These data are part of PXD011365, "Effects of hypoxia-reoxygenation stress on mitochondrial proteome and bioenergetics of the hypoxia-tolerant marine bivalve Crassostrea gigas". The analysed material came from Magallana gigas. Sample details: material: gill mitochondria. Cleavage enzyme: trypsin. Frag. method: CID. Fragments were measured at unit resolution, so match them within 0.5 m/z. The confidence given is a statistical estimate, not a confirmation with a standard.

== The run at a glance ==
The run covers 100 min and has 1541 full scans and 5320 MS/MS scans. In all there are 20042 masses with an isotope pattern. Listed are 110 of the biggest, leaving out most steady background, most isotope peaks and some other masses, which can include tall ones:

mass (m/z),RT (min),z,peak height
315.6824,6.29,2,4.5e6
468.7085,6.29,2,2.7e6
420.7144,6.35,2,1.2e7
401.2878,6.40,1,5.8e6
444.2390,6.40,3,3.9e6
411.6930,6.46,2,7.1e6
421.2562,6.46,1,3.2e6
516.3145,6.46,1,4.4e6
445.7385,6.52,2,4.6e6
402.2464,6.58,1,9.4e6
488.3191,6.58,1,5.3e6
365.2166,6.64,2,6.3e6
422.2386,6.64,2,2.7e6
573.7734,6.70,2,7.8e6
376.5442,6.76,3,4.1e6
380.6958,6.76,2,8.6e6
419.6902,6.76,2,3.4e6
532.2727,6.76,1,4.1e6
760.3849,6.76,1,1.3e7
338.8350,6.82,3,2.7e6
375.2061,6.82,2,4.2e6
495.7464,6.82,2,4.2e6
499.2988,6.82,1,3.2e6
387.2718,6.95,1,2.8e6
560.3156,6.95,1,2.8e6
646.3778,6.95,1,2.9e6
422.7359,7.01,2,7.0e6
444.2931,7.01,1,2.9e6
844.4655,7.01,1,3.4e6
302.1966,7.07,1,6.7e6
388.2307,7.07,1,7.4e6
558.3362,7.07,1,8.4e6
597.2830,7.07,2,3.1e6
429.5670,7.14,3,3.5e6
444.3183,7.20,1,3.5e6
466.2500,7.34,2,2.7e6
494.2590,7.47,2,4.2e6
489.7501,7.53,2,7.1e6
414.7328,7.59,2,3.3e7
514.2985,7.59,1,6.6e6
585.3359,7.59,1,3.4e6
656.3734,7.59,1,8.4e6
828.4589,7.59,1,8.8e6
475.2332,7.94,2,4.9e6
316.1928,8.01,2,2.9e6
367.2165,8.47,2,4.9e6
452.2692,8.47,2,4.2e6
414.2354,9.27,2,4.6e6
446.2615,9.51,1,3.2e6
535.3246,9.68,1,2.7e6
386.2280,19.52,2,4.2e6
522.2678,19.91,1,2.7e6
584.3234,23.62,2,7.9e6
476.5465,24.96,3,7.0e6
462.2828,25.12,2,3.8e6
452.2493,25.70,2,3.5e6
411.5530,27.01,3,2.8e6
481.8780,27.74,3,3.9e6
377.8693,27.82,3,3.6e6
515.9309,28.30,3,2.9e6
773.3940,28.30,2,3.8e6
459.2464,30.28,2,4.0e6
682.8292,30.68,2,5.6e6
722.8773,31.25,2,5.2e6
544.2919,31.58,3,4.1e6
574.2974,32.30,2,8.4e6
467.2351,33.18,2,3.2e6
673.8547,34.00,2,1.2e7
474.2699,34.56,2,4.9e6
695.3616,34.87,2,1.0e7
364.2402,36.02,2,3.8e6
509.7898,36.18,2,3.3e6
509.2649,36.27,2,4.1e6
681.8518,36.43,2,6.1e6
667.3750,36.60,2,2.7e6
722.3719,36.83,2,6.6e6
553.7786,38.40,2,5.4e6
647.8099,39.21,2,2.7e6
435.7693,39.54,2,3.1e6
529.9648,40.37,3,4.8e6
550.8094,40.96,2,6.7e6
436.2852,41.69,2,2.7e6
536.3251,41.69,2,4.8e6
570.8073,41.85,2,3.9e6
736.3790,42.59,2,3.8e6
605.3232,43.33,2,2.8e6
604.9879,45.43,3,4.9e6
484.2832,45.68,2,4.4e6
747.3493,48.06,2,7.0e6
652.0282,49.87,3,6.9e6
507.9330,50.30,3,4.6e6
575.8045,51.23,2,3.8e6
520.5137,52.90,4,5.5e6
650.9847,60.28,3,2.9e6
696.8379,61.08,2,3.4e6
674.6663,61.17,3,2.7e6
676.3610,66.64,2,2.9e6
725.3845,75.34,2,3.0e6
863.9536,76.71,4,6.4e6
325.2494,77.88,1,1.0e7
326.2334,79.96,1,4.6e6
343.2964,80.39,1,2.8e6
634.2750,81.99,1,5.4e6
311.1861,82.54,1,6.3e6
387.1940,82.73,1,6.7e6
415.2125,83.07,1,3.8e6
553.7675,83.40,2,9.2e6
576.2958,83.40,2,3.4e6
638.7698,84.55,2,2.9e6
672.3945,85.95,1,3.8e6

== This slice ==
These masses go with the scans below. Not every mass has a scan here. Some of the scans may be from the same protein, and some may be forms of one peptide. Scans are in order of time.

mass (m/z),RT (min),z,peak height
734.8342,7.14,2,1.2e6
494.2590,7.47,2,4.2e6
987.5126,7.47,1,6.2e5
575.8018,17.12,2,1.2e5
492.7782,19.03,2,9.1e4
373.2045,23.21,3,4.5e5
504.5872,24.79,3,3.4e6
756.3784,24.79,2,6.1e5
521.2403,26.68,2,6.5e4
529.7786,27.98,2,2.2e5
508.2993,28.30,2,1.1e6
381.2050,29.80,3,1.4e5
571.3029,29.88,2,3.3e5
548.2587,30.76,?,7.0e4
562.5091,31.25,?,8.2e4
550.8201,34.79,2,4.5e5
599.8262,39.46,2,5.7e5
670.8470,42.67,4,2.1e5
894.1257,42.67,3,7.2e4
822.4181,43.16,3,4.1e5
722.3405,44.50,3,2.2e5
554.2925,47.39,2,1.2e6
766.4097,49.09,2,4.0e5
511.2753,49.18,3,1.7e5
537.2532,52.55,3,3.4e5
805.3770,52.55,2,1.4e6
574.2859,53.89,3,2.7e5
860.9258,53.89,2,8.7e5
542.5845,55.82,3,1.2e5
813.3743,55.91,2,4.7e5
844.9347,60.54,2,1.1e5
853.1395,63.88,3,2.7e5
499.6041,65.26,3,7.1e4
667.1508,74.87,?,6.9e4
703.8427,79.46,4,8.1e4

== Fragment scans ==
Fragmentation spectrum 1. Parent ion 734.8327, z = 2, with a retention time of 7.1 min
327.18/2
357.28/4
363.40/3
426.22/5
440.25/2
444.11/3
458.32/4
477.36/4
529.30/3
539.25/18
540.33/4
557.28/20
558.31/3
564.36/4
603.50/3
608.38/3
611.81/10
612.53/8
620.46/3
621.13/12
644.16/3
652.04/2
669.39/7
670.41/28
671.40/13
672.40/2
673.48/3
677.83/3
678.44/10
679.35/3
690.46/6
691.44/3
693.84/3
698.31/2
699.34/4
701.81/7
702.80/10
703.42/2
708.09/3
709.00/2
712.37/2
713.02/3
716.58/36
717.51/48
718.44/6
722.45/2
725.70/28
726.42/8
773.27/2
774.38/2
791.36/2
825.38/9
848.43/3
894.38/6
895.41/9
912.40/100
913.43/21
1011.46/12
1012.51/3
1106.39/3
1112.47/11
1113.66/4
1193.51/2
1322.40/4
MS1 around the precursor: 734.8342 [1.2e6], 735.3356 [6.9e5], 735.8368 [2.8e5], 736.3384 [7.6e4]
Ion assignments:
b(3): 357.28
b(4)-H2O: 440.25
b(4): 458.32
y(4): 477.36
a(5): 529.30
b(5)-H2O: 539.25
b(5): 557.28
b(5) 13C: 558.31
y(5): 564.36
y(11)-H2O(2+): 611.81
y(11)(2+): 621.13
y(6) or y(12)(2+): 678.44
precursor-H2O(2+): 725.70
b(7): 791.36
y(7): 825.38
y(8)-H2O: 894.38
y(8)-NH3: 895.41
y(8): 912.40
y(8) 13C: 913.43
y(9): 1011.46
y(9) 13C: 1012.51
b(10): 1106.39
y(10): 1112.47
y(10) 13C: 1113.66
b(11): 1193.51
Proposed sequence: IDQTVSM(+15.99)NSNSEK (99%)
From: EGF-like domain-containing protein (A0A8W8MS51, Magallana gigas)

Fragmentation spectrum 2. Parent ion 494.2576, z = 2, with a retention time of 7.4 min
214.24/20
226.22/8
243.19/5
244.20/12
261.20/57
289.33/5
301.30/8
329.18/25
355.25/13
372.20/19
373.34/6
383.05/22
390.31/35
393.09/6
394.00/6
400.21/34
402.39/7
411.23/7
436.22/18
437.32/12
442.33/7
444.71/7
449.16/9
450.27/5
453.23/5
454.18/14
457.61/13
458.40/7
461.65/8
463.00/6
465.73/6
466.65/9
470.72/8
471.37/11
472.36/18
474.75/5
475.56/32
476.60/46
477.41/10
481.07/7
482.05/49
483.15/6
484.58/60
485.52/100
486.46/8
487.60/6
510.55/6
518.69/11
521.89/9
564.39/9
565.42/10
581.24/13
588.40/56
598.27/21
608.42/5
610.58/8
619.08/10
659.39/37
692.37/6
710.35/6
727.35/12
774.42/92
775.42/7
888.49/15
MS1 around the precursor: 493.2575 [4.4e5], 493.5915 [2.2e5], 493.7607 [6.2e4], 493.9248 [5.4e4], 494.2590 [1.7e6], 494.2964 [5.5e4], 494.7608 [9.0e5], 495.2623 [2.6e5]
Ion assignments:
b(2): 214.24
y(2)-H2O: 243.19
y(2)-NH3: 244.20
y(2): 261.20
a(3): 301.30
b(3): 329.18
y(3)-H2O or a(4): 372.20
y(3): 390.31
b(4): 400.21
y(8)(2+): 444.71
precursor-H2O(2+): 485.52
b(6)-NH3: 581.24
y(5): 588.40
b(6): 598.27
y(6): 659.39
b(7)-NH3: 710.35
b(7): 727.35
y(7): 774.42
y(7) 13C: 775.42
y(8): 888.49
Proposed sequence: VNDAVVENK (99%)
From: EGF-like domain-containing protein (A0A8W8MS51, Magallana gigas)

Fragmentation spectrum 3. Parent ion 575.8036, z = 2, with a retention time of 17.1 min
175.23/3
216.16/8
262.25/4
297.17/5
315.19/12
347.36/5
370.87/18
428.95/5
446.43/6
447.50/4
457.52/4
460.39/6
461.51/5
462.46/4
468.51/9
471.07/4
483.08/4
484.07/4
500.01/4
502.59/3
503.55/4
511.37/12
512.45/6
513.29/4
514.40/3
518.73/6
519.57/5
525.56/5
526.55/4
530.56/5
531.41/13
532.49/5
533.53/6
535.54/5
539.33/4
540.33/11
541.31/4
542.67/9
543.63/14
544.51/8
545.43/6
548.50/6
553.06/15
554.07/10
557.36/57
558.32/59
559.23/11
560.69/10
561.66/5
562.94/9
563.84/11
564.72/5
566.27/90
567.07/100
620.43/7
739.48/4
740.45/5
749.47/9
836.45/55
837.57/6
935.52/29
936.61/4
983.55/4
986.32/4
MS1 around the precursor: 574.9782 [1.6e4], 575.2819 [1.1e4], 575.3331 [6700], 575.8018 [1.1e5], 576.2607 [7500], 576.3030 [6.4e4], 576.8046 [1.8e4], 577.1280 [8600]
Ion assignments:
b(2): 216.16
b(3)-H2O: 297.17
b(3): 315.19
y(3): 347.36
y(4): 446.43
y(9)(2+): 468.51
b(5): 531.41
b(5) 13C: 532.49
y(5): 533.53
precursor-H2O(2+): 567.07
y(6): 620.43
y(7): 749.47
y(8): 836.45
y(8) 13C: 837.57
y(9): 935.52
y(9) 13C: 936.61
Proposed sequence: NTVSESSVTVK (99%)
From: a variant or close relative of EGF-like domain-containing protein (A0A8W8MS51, Magallana gigas)

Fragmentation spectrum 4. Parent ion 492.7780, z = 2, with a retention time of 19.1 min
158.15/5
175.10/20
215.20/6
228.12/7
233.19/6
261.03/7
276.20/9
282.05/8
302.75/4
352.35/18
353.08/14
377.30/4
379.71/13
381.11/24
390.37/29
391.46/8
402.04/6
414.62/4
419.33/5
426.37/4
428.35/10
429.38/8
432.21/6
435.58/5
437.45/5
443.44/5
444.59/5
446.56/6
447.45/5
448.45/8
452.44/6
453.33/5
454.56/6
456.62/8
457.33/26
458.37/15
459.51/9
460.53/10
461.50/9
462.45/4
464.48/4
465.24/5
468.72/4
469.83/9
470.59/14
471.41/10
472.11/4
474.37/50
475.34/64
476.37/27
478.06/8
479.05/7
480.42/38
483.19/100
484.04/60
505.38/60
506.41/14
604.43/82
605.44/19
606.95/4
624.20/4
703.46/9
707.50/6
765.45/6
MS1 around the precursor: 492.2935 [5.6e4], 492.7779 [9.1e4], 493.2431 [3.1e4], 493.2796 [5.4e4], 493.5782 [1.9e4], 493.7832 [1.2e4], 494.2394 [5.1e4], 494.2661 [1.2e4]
Ion assignments:
y(1)-NH3: 158.15
y(1): 175.10
y(5)(2+): 302.75
y(6)(2+): 352.35
y(3): 390.37
y(3) 13C: 391.46
b(5): 480.42
y(4): 505.38
y(4) 13C: 506.41
y(5): 604.43
y(5) 13C: 605.44
y(6): 703.46
Proposed sequence: (-17.03)-QAVVVDSKR (99%)
From: EGF-like domain-containing protein (A0A8W8MS51, Magallana gigas)

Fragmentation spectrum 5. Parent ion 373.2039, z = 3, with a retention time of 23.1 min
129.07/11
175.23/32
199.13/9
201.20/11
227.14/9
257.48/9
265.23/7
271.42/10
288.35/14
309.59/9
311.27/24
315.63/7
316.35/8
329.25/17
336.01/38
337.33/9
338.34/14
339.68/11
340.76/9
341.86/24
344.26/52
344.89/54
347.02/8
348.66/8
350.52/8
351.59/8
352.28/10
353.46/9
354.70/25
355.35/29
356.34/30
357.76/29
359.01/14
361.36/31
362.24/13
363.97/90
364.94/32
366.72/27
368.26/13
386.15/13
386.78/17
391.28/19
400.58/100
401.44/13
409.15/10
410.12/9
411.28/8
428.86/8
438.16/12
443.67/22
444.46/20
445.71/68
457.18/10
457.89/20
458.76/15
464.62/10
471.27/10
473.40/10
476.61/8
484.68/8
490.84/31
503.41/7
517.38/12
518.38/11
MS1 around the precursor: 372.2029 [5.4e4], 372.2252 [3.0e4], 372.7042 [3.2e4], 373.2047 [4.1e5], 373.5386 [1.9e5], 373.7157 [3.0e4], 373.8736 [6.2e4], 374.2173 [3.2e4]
Ion assignments: none made
Proposed sequence: not identified

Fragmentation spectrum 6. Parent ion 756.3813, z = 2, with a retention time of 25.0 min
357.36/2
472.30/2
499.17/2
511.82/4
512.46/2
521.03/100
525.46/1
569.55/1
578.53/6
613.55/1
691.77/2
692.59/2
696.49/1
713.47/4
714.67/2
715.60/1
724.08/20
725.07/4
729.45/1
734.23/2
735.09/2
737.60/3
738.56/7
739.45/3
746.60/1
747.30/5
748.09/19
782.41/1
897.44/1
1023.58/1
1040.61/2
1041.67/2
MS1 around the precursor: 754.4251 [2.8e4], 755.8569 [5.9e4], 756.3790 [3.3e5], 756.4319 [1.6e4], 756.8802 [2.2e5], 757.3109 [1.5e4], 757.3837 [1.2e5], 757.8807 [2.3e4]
Ion assignments:
y(9)-H2O(2+): 511.82
y(9)(2+): 521.03
y(10)(2+): 578.53
y(6): 713.47
y(6) 13C: 714.67
precursor-H2O(2+): 747.30
y(9): 1040.61
y(9) 13C: 1041.67
Proposed sequence: NIEDPTETSPRPR (90%)
From: EGF-like domain-containing protein (A0A8W8MS51, Magallana gigas)

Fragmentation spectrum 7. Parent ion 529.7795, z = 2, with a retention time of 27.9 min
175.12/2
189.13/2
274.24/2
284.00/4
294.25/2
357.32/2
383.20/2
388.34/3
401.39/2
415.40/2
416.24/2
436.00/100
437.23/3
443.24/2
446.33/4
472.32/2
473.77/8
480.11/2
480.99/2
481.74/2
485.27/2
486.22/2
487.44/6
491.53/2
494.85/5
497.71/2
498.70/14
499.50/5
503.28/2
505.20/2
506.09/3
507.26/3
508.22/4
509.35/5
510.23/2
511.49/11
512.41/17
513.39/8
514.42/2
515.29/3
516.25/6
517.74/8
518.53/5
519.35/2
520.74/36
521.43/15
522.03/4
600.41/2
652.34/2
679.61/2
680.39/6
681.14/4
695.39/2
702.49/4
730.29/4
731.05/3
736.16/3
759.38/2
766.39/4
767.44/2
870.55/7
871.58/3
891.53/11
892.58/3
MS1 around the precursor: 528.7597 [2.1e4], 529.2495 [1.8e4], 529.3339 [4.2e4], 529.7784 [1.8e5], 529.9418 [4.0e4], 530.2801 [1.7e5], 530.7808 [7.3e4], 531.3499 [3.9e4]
Ion assignments:
y(1): 175.12
y(8)(2+): 436.00
y(4): 516.25
precursor-H2O(2+): 520.74
y(6): 702.49
y(8): 870.55
y(8) 13C: 871.58
Proposed sequence: TSPAGEIEVR (90%)
From: J domain-containing protein (A0A8W8JW24, Magallana gigas)

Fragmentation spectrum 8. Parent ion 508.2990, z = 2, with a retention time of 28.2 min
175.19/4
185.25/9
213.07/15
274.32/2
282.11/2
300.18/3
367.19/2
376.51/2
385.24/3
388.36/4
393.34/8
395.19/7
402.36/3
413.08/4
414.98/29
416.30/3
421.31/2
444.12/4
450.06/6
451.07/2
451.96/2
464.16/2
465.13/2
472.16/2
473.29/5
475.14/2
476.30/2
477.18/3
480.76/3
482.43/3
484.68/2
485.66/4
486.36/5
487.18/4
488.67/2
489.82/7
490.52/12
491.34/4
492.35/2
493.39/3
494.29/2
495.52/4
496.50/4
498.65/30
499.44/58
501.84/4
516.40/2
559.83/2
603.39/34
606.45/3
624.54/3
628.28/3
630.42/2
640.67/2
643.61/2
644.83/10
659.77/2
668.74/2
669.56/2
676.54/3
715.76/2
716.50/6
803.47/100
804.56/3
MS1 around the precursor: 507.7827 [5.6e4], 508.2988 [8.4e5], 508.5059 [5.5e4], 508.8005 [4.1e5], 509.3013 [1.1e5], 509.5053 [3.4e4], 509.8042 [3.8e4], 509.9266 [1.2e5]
Ion assignments:
y(1): 175.19
a(2): 185.25
b(2): 213.07
b(3): 300.18
y(3): 388.36
b(5)-H2O: 482.43
precursor-H2O(2+): 499.44
y(4): 516.40
y(5): 603.39
y(6): 716.50
y(7): 803.47
y(7) 13C: 804.56
Proposed sequence: IVSISQNVR (99%)
From: EGF-like domain-containing protein (A0A8W8MS51, Magallana gigas)

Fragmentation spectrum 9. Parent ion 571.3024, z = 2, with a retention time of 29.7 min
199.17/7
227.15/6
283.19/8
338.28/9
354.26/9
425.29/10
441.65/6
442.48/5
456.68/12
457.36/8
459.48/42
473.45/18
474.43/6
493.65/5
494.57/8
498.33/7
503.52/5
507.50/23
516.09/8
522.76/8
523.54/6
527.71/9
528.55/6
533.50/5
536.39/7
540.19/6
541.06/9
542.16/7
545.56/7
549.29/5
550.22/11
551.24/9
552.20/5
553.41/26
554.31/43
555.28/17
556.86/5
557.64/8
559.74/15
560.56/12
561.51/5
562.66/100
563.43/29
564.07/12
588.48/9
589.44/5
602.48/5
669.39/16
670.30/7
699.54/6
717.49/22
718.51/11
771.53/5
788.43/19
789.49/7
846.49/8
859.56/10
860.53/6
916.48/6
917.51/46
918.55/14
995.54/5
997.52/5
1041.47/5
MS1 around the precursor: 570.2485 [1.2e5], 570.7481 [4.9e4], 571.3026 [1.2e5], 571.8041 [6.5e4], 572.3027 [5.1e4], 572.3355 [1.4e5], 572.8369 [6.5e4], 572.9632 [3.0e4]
Ion assignments:
b(4): 283.19
b(5): 354.26
b(6): 425.29
y(4): 473.45
y(4) 13C: 474.43
y(10)(2+): 494.57
b(7)-H2O: 536.39
b(7): 554.31
b(7) 13C: 555.28
precursor-H2O(2+): 562.66
y(5): 588.48
b(8): 669.39
b(8) 13C: 670.30
y(6)-H2O: 699.54
y(6): 717.49
y(6) 13C: 718.51
y(7)-NH3: 771.53
y(7): 788.43
y(7) 13C: 789.49
y(8): 859.56
y(8) 13C: 860.53
b(11): 995.54
Proposed sequence: PGGAAAEDGRLK (99%)
From: Disks large-like protein 1 (A0A8W8IR75, Magallana gigas)

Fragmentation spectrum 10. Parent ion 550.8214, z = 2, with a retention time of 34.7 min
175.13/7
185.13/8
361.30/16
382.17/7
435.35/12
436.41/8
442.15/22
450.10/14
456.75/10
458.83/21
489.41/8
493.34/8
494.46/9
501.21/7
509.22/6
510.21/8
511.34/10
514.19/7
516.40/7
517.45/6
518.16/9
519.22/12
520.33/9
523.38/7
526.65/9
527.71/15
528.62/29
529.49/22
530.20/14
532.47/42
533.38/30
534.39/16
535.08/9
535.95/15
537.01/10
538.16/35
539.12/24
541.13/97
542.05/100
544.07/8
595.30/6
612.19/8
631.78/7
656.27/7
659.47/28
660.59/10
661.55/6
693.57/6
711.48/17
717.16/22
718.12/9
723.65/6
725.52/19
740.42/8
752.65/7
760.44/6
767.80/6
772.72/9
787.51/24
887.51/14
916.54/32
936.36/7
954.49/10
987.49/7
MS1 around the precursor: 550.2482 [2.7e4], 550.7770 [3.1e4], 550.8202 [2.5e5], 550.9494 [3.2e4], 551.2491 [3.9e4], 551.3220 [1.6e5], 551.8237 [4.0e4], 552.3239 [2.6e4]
Ion assignments:
b(2): 185.13
y(3): 361.30
b(4): 442.15
y(8)(2+): 458.83
y(4): 489.41
y(9)(2+): 494.46
precursor-H2O(2+): 542.05
b(6)-NH3: 595.30
y(6): 659.47
y(6) 13C: 660.59
b(7): 740.42
y(7): 787.51
y(8): 916.54
b(9): 954.49
y(9): 987.49
Proposed sequence: IAEQIGQTLK (99%)
From: a variant or close relative of Protein kinase domain-containing protein (A0A8W8MGK9, Magallana gigas)

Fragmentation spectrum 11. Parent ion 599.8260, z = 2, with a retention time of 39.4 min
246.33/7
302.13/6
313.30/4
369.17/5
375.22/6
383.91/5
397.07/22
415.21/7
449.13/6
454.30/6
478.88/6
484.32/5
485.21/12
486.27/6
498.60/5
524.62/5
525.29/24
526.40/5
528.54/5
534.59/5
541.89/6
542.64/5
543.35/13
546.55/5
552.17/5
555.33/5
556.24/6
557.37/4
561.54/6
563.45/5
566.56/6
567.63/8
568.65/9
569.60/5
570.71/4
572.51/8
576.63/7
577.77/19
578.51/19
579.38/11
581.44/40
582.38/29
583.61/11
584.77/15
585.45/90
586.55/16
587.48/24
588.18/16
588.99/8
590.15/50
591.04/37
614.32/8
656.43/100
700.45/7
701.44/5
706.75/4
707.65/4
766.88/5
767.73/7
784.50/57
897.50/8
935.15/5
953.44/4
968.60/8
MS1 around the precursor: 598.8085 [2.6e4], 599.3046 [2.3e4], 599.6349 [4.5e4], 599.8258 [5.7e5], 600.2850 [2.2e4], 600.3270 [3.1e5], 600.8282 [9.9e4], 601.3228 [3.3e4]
Ion assignments:
y(2): 246.33
b(3): 302.13
y(3): 375.22
b(4): 415.21
b(5)-H2O: 525.29
b(5)-H2O 13C: 526.40
b(5): 543.35
y(5): 585.45
y(5) 13C: 586.55
b(6): 614.32
y(6): 656.43
y(7): 784.50
y(8): 897.50
y(9): 968.60
Proposed sequence: ETALQAPLEAR (99%)
From: von Willebrand factor A domain-containing protein 3B (CGI_10014264, K1QR88, Magallana gigas)

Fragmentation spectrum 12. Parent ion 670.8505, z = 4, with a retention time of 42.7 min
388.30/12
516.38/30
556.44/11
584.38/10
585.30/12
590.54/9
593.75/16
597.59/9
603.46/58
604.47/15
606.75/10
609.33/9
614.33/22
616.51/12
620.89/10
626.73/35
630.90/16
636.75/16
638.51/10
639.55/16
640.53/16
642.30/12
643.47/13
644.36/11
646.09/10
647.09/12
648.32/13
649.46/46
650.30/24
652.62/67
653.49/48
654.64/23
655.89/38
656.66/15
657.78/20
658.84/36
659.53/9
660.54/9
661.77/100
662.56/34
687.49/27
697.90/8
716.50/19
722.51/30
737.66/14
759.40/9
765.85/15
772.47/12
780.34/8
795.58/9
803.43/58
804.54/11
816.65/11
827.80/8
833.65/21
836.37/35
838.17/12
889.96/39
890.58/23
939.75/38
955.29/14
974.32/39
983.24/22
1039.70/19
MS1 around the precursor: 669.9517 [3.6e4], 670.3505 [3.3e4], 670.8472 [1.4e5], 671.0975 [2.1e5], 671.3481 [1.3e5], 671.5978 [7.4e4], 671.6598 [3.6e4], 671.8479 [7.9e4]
Against scan 8, this peptide measures about 1664.79 Da heavier. Recurring here: scan 8's y(3), y(4), y(5), y(6) and y(7).
Ion assignments:
y(3): 388.30
y(4): 516.38
y(5): 603.46
b(17)(3+): 626.73
b(12)-H2O(2+): 652.62
b(18)(3+): 655.89
b(12)(2+): 661.77
y(6): 716.50
y(13)(2+): 737.66
b(7): 772.47
y(7): 803.43
y(7) 13C: 804.54
b(15)(2+): 833.65
b(23)(3+): 836.37
y(15)(2+): 838.17
b(16)(2+): 889.96
b(17)(2+): 939.75
y(17)(2+): 955.29
b(18)(2+): 983.24
b(19)(2+): 1039.70
Proposed sequence: SKIDQTVSM(+15.99)NSNSEKIVSISQNVR (99%)
From: EGF-like domain-containing protein (A0A8W8MS51, Magallana gigas)

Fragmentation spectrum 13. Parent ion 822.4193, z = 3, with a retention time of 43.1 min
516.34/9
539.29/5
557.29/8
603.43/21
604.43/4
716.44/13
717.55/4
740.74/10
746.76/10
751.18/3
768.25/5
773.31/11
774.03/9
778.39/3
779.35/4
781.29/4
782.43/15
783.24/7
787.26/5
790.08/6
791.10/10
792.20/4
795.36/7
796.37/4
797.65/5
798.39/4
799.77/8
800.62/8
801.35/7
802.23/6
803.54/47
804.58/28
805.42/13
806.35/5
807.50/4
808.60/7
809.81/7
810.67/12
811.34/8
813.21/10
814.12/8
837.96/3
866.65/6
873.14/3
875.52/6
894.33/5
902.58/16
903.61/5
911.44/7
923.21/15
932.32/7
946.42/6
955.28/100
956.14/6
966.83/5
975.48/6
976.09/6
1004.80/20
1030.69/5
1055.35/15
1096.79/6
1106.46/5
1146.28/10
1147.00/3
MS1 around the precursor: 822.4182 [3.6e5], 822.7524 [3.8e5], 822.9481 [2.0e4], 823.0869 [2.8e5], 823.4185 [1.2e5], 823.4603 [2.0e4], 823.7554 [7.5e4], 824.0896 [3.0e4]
Compared with scan 12, this peptide measures about 215.14 Da lighter. Recurring here: scan 12's y(4), y(5), y(6), y(7), y(15)(2+) and y(17)(2+). Moved by the same mass, divided by the ion's charge: that scan's b(7) to 557.29 (b(5) here), b(16)(2+) to 782.43 (b(14)(2+) here).
Ion assignments:
y(4): 516.34
b(5)-H2O: 539.29
b(5): 557.29
y(5): 603.43
y(5) 13C: 604.43
y(6): 716.44
y(6) 13C: 717.55
y(20)(3+): 746.76
b(7)-H2O or b(14)-H2O(2+): 773.31
b(14)(2+): 782.43
y(7): 803.54
y(7) 13C: 804.58
y(15)(2+): 837.96
y(8): 902.58
y(8) 13C: 903.61
b(17)-H2O(2+): 923.21
y(17)(2+): 955.28
y(18)(2+): 1004.80
y(19)(2+): 1055.35
b(10): 1106.46
b(21)(2+): 1146.28
Proposed sequence: IDQTVSM(+15.99)NSNSEKIVSISQNVR (99%)
From: EGF-like domain-containing protein (A0A8W8MS51, Magallana gigas)

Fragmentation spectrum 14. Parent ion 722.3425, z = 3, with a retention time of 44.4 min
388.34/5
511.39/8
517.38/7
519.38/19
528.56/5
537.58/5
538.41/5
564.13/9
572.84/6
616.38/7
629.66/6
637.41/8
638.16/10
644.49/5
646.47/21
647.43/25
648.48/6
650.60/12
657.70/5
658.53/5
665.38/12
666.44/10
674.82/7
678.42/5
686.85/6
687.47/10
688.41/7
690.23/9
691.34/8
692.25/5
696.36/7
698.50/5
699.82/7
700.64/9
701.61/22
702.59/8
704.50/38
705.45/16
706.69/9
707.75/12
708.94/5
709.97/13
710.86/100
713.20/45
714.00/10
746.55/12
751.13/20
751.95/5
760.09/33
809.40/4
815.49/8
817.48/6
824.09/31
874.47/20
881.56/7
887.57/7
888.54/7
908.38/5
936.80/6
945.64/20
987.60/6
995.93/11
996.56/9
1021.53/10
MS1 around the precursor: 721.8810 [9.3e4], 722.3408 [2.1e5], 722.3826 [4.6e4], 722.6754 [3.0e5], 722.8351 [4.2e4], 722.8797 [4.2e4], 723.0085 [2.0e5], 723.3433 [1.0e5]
Ion assignments:
y(9)(2+): 511.39
y(4): 519.38
b(10)(2+): 572.84
b(11)-H2O(2+): 637.41
b(11)(2+): 646.47
y(5): 647.43
y(5) 13C: 648.48
b(13)-H2O(2+): 701.61
y(6): 746.55
b(14)-H2O(2+): 751.13
b(14)(2+): 760.09
y(7): 817.48
b(15)(2+): 824.09
y(8): 874.47
b(16)(2+): 881.56
b(17)(2+): 945.64
b(18)(2+): 995.93
y(9): 1021.53
Proposed sequence: QHSDYNSQLAFGAVQDQTR (99%)
From: EGF-like domain-containing protein (A0A8W8MS51, Magallana gigas)

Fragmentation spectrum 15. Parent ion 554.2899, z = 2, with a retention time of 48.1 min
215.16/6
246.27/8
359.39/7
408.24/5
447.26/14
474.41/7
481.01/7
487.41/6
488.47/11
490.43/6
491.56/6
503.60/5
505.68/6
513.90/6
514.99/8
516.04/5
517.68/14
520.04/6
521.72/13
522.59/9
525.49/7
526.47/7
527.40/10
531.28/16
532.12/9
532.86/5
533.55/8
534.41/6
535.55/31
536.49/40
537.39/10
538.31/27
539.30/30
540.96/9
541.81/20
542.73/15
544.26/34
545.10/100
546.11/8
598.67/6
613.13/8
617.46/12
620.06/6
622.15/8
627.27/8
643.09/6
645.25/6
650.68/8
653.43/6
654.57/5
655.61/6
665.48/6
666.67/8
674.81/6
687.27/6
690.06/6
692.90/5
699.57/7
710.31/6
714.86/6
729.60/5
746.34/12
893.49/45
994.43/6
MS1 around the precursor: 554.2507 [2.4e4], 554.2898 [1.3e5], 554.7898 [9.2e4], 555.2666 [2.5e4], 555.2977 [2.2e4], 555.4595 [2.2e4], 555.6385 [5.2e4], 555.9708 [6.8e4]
Ion assignments:
b(2): 215.16
y(2): 246.27
y(3): 359.39
y(7)(2+): 447.26
y(4): 488.47
precursor-H2O(2+): 545.10
y(5): 617.46
y(6): 746.34
y(7): 893.49
Proposed sequence: ITFEEEIAR (99%)
From: Protein kinase domain-containing protein (A0A8W8MGK9, Magallana gigas)

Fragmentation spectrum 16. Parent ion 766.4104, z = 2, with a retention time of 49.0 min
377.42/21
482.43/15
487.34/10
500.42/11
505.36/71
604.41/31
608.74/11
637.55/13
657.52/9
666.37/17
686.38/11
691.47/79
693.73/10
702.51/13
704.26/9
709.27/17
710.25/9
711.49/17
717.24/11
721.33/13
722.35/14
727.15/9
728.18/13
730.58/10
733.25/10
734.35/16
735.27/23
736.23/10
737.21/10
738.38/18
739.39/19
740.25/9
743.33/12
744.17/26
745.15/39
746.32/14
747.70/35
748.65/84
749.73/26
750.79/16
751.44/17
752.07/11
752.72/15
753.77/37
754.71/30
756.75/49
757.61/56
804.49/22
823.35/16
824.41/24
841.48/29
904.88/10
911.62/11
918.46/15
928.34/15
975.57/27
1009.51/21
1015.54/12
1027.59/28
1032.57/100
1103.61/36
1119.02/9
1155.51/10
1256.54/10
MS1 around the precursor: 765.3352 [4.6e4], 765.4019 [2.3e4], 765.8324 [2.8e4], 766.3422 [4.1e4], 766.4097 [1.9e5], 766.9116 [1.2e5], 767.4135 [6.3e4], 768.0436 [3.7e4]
Ion assignments:
y(4)-H2O: 487.34
b(5): 500.42
y(4): 505.36
y(5): 604.41
y(13)(2+): 666.37
y(6): 691.47
precursor-H2O(2+): 757.61
y(7): 804.49
b(9)-NH3: 824.41
b(9): 841.48
y(8): 918.46
y(9): 975.57
b(11)-H2O: 1009.51
y(10)-NH3: 1015.54
b(11): 1027.59
y(10): 1032.57
y(11): 1103.61
Proposed sequence: SIDLAGGNLSVQTTR (99%)
From: Cytochrome b-c1 complex subunit 2, mitochondrial (A0A8W8MH45, Magallana gigas)

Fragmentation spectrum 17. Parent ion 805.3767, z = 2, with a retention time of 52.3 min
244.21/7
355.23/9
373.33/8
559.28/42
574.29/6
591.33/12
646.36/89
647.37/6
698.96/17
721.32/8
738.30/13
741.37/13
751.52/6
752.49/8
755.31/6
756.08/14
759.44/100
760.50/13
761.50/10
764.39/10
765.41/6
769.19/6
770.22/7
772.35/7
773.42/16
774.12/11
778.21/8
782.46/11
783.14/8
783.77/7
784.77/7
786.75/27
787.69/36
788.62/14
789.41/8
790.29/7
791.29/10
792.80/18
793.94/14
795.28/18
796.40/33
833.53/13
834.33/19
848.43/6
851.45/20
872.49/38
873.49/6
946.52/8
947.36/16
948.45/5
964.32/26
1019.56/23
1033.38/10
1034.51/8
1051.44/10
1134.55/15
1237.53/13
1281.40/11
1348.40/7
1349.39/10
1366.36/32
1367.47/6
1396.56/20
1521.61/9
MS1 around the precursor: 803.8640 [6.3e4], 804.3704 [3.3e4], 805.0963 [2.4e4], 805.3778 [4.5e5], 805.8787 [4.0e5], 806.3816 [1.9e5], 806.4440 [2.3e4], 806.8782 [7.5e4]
Ion assignments:
y(2): 244.21
y(3)-H2O: 355.23
y(3): 373.33
y(5): 559.28
b(5)-NH3: 574.29
b(5): 591.33
y(6): 646.36
y(6) 13C: 647.37
y(12)(2+): 698.96
b(6)-NH3: 721.32
b(6): 738.30
y(7)-H2O: 741.37
y(13)(2+): 756.08
y(7): 759.44
y(7) 13C: 760.50
precursor-H2O(2+): 796.40
b(7)-NH3: 834.33
b(7): 851.45
y(8): 872.49
y(8) 13C: 873.49
b(8)-H2O: 946.52
b(8)-NH3: 947.36
b(8)-NH3 13C: 948.45
b(8): 964.32
y(9): 1019.56
b(9)-H2O: 1033.38
b(9): 1051.44
y(10): 1134.55
b(11): 1237.53
y(12): 1396.56
Proposed sequence: VNDM(+15.99)DFILSGEEPK (99%)
From: Kielin/chordin-like protein (CGI_10022619, K1QX78, Magallana gigas)

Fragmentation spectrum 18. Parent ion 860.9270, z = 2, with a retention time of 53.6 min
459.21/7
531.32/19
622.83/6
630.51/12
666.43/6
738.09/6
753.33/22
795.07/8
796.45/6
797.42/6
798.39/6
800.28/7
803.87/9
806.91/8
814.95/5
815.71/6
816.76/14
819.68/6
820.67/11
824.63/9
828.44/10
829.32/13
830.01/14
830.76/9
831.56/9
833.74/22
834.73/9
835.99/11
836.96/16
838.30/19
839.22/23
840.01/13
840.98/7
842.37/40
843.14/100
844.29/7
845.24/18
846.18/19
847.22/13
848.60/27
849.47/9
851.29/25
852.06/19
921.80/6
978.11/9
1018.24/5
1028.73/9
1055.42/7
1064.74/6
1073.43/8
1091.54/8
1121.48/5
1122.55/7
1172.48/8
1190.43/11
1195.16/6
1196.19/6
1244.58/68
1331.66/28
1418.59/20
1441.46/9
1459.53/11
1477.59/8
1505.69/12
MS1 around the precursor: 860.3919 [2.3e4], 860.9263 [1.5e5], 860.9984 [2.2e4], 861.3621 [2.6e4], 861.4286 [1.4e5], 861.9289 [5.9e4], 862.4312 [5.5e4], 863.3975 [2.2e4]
Ion assignments:
b(5)-H2O: 459.21
y(5): 531.32
y(11)(2+): 622.83
y(12)(2+): 666.43
y(14)(2+): 753.33
y(15)(2+): 803.87
b(10)-H2O: 1073.43
b(10): 1091.54
b(11)-H2O: 1172.48
b(11): 1190.43
y(11): 1244.58
y(12): 1331.66
y(13): 1418.59
b(14)-H2O: 1459.53
b(14): 1477.59
y(14): 1505.69
Proposed sequence: NTSSSPEW(+31.99)AVVSSLPK (90%)
From: Cytochrome c oxidase subunit 1 (COX1, A0A0G2R554, Magallana gigas)

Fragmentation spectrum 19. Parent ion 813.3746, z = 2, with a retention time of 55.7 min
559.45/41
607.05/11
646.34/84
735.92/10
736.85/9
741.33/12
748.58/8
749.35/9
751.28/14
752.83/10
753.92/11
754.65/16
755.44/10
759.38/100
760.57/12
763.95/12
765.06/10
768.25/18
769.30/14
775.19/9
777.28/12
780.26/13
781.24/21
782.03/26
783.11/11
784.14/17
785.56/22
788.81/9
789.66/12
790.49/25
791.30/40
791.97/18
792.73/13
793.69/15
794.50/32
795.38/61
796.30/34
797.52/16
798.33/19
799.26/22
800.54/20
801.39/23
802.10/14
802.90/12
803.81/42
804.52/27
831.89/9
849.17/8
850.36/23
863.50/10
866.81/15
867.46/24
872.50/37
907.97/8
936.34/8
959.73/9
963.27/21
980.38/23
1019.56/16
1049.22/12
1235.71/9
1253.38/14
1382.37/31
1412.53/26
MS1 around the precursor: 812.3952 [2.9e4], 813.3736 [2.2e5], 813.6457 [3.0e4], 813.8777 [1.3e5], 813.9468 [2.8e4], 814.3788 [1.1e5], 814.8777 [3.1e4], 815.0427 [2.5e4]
Relative to scan 17, this peptide measures about 16.00 Da heavier. Recurring here: that scan's y(5), y(6), y(7), y(8) and y(9). Shifted by that mass: scan 17's b(5) to 607.05, b(7) to 867.46, b(8) to 980.38, b(11) to 1253.38, y(12) to 1412.53.
Ion assignments:
y(5): 559.45
b(5): 607.05
y(6): 646.34
y(7): 759.38
y(7) 13C: 760.57
y(13)(2+): 763.95
precursor-H2O(2+): 804.52
b(7)-NH3: 850.36
b(7): 867.46
y(8): 872.50
b(8): 980.38
y(9): 1019.56
b(11): 1253.38
b(12): 1382.37
y(12): 1412.53
Proposed sequence: VNDM(+31.99)DFILSGEEPK (85%)
From: Kielin/chordin-like protein (CGI_10022619, K1QX78, Magallana gigas)

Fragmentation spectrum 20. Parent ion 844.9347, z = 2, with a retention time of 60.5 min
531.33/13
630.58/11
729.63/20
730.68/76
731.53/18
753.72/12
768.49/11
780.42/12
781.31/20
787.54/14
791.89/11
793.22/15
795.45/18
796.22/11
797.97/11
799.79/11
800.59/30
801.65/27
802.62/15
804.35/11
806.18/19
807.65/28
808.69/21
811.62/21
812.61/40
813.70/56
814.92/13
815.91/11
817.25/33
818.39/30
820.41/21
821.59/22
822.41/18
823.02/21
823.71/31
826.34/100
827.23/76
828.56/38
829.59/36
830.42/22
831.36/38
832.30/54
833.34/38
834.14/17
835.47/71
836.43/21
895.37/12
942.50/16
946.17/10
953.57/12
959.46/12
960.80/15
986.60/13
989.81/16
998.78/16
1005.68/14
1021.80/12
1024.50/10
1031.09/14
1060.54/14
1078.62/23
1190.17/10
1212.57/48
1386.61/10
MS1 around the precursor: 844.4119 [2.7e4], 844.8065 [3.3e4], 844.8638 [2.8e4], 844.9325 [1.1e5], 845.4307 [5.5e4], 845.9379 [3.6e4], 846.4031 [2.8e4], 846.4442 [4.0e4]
Compared with scan 18, the neutral mass is about 31.98 Da lighter. The peaks in common include scan 18's y(5). Shifted by that mass: that scan's y(11) to 1212.57, y(13) to 1386.61.
Ion assignments:
y(5): 531.33
y(6): 630.58
y(7): 729.63
y(8): 800.59
precursor-H2O(2+): 835.47
b(9)-H2O: 942.50
y(9): 986.60
y(11): 1212.57
y(13): 1386.61
Proposed sequence: NTSSSPEWAVVSSLPK (90%)
From: Cytochrome c oxidase subunit 1 (COX1, A0A0G2R554, Magallana gigas)

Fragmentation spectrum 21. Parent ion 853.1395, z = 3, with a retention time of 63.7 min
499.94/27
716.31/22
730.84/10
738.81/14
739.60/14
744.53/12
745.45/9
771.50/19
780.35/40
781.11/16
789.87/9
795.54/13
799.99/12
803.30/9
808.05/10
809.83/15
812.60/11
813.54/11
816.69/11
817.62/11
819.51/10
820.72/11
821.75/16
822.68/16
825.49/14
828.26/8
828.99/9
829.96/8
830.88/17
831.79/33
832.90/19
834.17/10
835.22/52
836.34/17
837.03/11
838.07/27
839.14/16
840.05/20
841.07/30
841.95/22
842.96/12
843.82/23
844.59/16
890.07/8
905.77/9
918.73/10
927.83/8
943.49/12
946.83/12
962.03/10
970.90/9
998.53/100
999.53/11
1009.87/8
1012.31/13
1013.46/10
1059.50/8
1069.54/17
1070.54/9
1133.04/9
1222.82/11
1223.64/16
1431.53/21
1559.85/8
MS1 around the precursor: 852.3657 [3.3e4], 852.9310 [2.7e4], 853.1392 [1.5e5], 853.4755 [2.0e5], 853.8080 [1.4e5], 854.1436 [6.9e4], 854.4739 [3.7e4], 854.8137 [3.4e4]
Ion assignments:
b(5) or y(9)(2+): 499.94
b(15)(2+): 780.35
b(16)(2+): 828.99
y(15)(2+): 831.79
y(9): 998.53
y(9) 13C: 999.53
y(10): 1069.54
y(10) 13C: 1070.54
b(15): 1559.85
Proposed sequence: VETGIIKPGM(+15.99)VVTFAPPNITTEVK (90%)
From: Elongation factor 1-alpha (EF1-alpha, Q75W48, Magallana gigas)

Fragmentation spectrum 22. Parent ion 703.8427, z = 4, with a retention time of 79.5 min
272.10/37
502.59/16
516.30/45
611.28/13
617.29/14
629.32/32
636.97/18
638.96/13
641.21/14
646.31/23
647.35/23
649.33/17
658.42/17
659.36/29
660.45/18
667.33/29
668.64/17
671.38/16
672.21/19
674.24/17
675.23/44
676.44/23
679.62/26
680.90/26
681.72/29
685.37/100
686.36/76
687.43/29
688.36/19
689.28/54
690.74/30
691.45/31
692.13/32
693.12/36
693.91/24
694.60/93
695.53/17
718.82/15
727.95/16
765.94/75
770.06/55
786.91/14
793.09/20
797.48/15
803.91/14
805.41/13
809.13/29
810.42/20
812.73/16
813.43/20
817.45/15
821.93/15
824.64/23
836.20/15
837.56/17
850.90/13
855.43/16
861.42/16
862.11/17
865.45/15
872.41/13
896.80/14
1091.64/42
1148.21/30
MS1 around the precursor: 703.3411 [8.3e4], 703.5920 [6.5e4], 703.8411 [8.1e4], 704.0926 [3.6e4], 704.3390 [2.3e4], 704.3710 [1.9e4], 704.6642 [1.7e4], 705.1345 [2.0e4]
Ion assignments:
y(2): 272.10
y(4): 516.30
y(5)-H2O: 611.28
y(5): 629.32
b(11)(2+): 636.97
y(12)(2+): 770.06
b(18)(2+): 1091.64
b(19)(2+): 1148.21
Proposed sequence: FVEPLETLDEVYEEIM(+15.99)DLLEDPR with an M+2 precursor (90%)
From: Cytochrome b-c1 complex subunit 2, mitochondrial (A0A8W8MH45, Magallana gigas)

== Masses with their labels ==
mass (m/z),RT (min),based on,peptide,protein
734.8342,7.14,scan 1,IDQTVSM(+15.99)NSNSEK,EGF-like domain-containing protein (A0A8W8MS51)
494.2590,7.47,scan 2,VNDAVVENK,EGF-like domain-containing protein (A0A8W8MS51)
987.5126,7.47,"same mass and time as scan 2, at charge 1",VNDAVVENK,EGF-like domain-containing protein (A0A8W8MS51)
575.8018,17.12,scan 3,NTVSESSVTVK,a variant or close relative of EGF-like domain-containing protein (A0A8W8MS51)
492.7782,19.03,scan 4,(-17.03)-QAVVVDSKR,EGF-like domain-containing protein (A0A8W8MS51)
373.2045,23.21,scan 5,no label,-
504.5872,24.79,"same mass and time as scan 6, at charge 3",NIEDPTETSPRPR,EGF-like domain-containing protein (A0A8W8MS51)
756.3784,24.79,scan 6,NIEDPTETSPRPR,EGF-like domain-containing protein (A0A8W8MS51)
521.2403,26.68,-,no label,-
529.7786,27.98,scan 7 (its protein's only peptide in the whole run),TSPAGEIEVR,J domain-containing protein (A0A8W8JW24) (rests on one peptide)
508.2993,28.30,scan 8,IVSISQNVR,EGF-like domain-containing protein (A0A8W8MS51)
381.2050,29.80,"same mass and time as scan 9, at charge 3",PGGAAAEDGRLK,Disks large-like protein 1 (A0A8W8IR75)
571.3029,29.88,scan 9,PGGAAAEDGRLK,Disks large-like protein 1 (A0A8W8IR75)
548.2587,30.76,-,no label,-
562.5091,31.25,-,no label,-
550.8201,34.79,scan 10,IAEQIGQTLK,a variant or close relative of Protein kinase domain-containing protein (A0A8W8MGK9)
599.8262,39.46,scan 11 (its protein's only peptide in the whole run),ETALQAPLEAR,von Willebrand factor A domain-containing protein 3B (K1QR88) (rests on one peptide)
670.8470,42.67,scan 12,SKIDQTVSM(+15.99)NSNSEKIVSISQNVR,EGF-like domain-containing protein (A0A8W8MS51)
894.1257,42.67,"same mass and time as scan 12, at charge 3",SKIDQTVSM(+15.99)NSNSEKIVSISQNVR,EGF-like domain-containing protein (A0A8W8MS51)
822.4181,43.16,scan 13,IDQTVSM(+15.99)NSNSEKIVSISQNVR,EGF-like domain-containing protein (A0A8W8MS51)
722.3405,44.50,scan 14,QHSDYNSQLAFGAVQDQTR,EGF-like domain-containing protein (A0A8W8MS51)
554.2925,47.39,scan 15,ITFEEEIAR,Protein kinase domain-containing protein (A0A8W8MGK9)
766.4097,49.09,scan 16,SIDLAGGNLSVQTTR,"Cytochrome b-c1 complex subunit 2, mitochondrial (A0A8W8MH45)"
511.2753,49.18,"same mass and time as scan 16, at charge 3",SIDLAGGNLSVQTTR,"Cytochrome b-c1 complex subunit 2, mitochondrial (A0A8W8MH45)"
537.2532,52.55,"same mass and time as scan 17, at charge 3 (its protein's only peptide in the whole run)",VNDM(+15.99)DFILSGEEPK,Kielin/chordin-like protein (K1QX78) (rests on one peptide)
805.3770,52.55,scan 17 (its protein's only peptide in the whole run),VNDM(+15.99)DFILSGEEPK,Kielin/chordin-like protein (K1QX78) (rests on one peptide)
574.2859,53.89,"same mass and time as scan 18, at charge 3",NTSSSPEW(+31.99)AVVSSLPK,COX1
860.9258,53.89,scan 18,NTSSSPEW(+31.99)AVVSSLPK,COX1
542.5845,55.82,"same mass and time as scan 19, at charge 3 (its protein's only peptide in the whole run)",VNDM(+31.99)DFILSGEEPK,Kielin/chordin-like protein (K1QX78) (rests on one peptide)
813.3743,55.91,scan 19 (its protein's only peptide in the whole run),VNDM(+31.99)DFILSGEEPK,Kielin/chordin-like protein (K1QX78) (rests on one peptide)
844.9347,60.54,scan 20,NTSSSPEWAVVSSLPK,COX1
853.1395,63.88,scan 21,VETGIIKPGM(+15.99)VVTFAPPNITTEVK,EF1-alpha
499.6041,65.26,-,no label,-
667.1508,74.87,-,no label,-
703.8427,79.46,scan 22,FVEPLETLDEVYEEIM(+15.99)DLLEDPR with an M+2 precursor,"Cytochrome b-c1 complex subunit 2, mitochondrial (A0A8W8MH45)"

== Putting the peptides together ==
- Scans 1, 2, 3, 4, 6, 8, 12, 13 and 14: 9 peptides of EGF-like domain-containing protein (A0A8W8MS51, Magallana gigas) or of its close relatives.
- Scans 10 and 15: 2 peptides of Protein kinase domain-containing protein (A0A8W8MGK9, Magallana gigas) or of its close relatives.
- Scans 16 and 22: 2 peptides of Cytochrome b-c1 complex subunit 2, mitochondrial (A0A8W8MH45, Magallana gigas). These scans cover residues 97-111 and 228-250 of its 484 residues.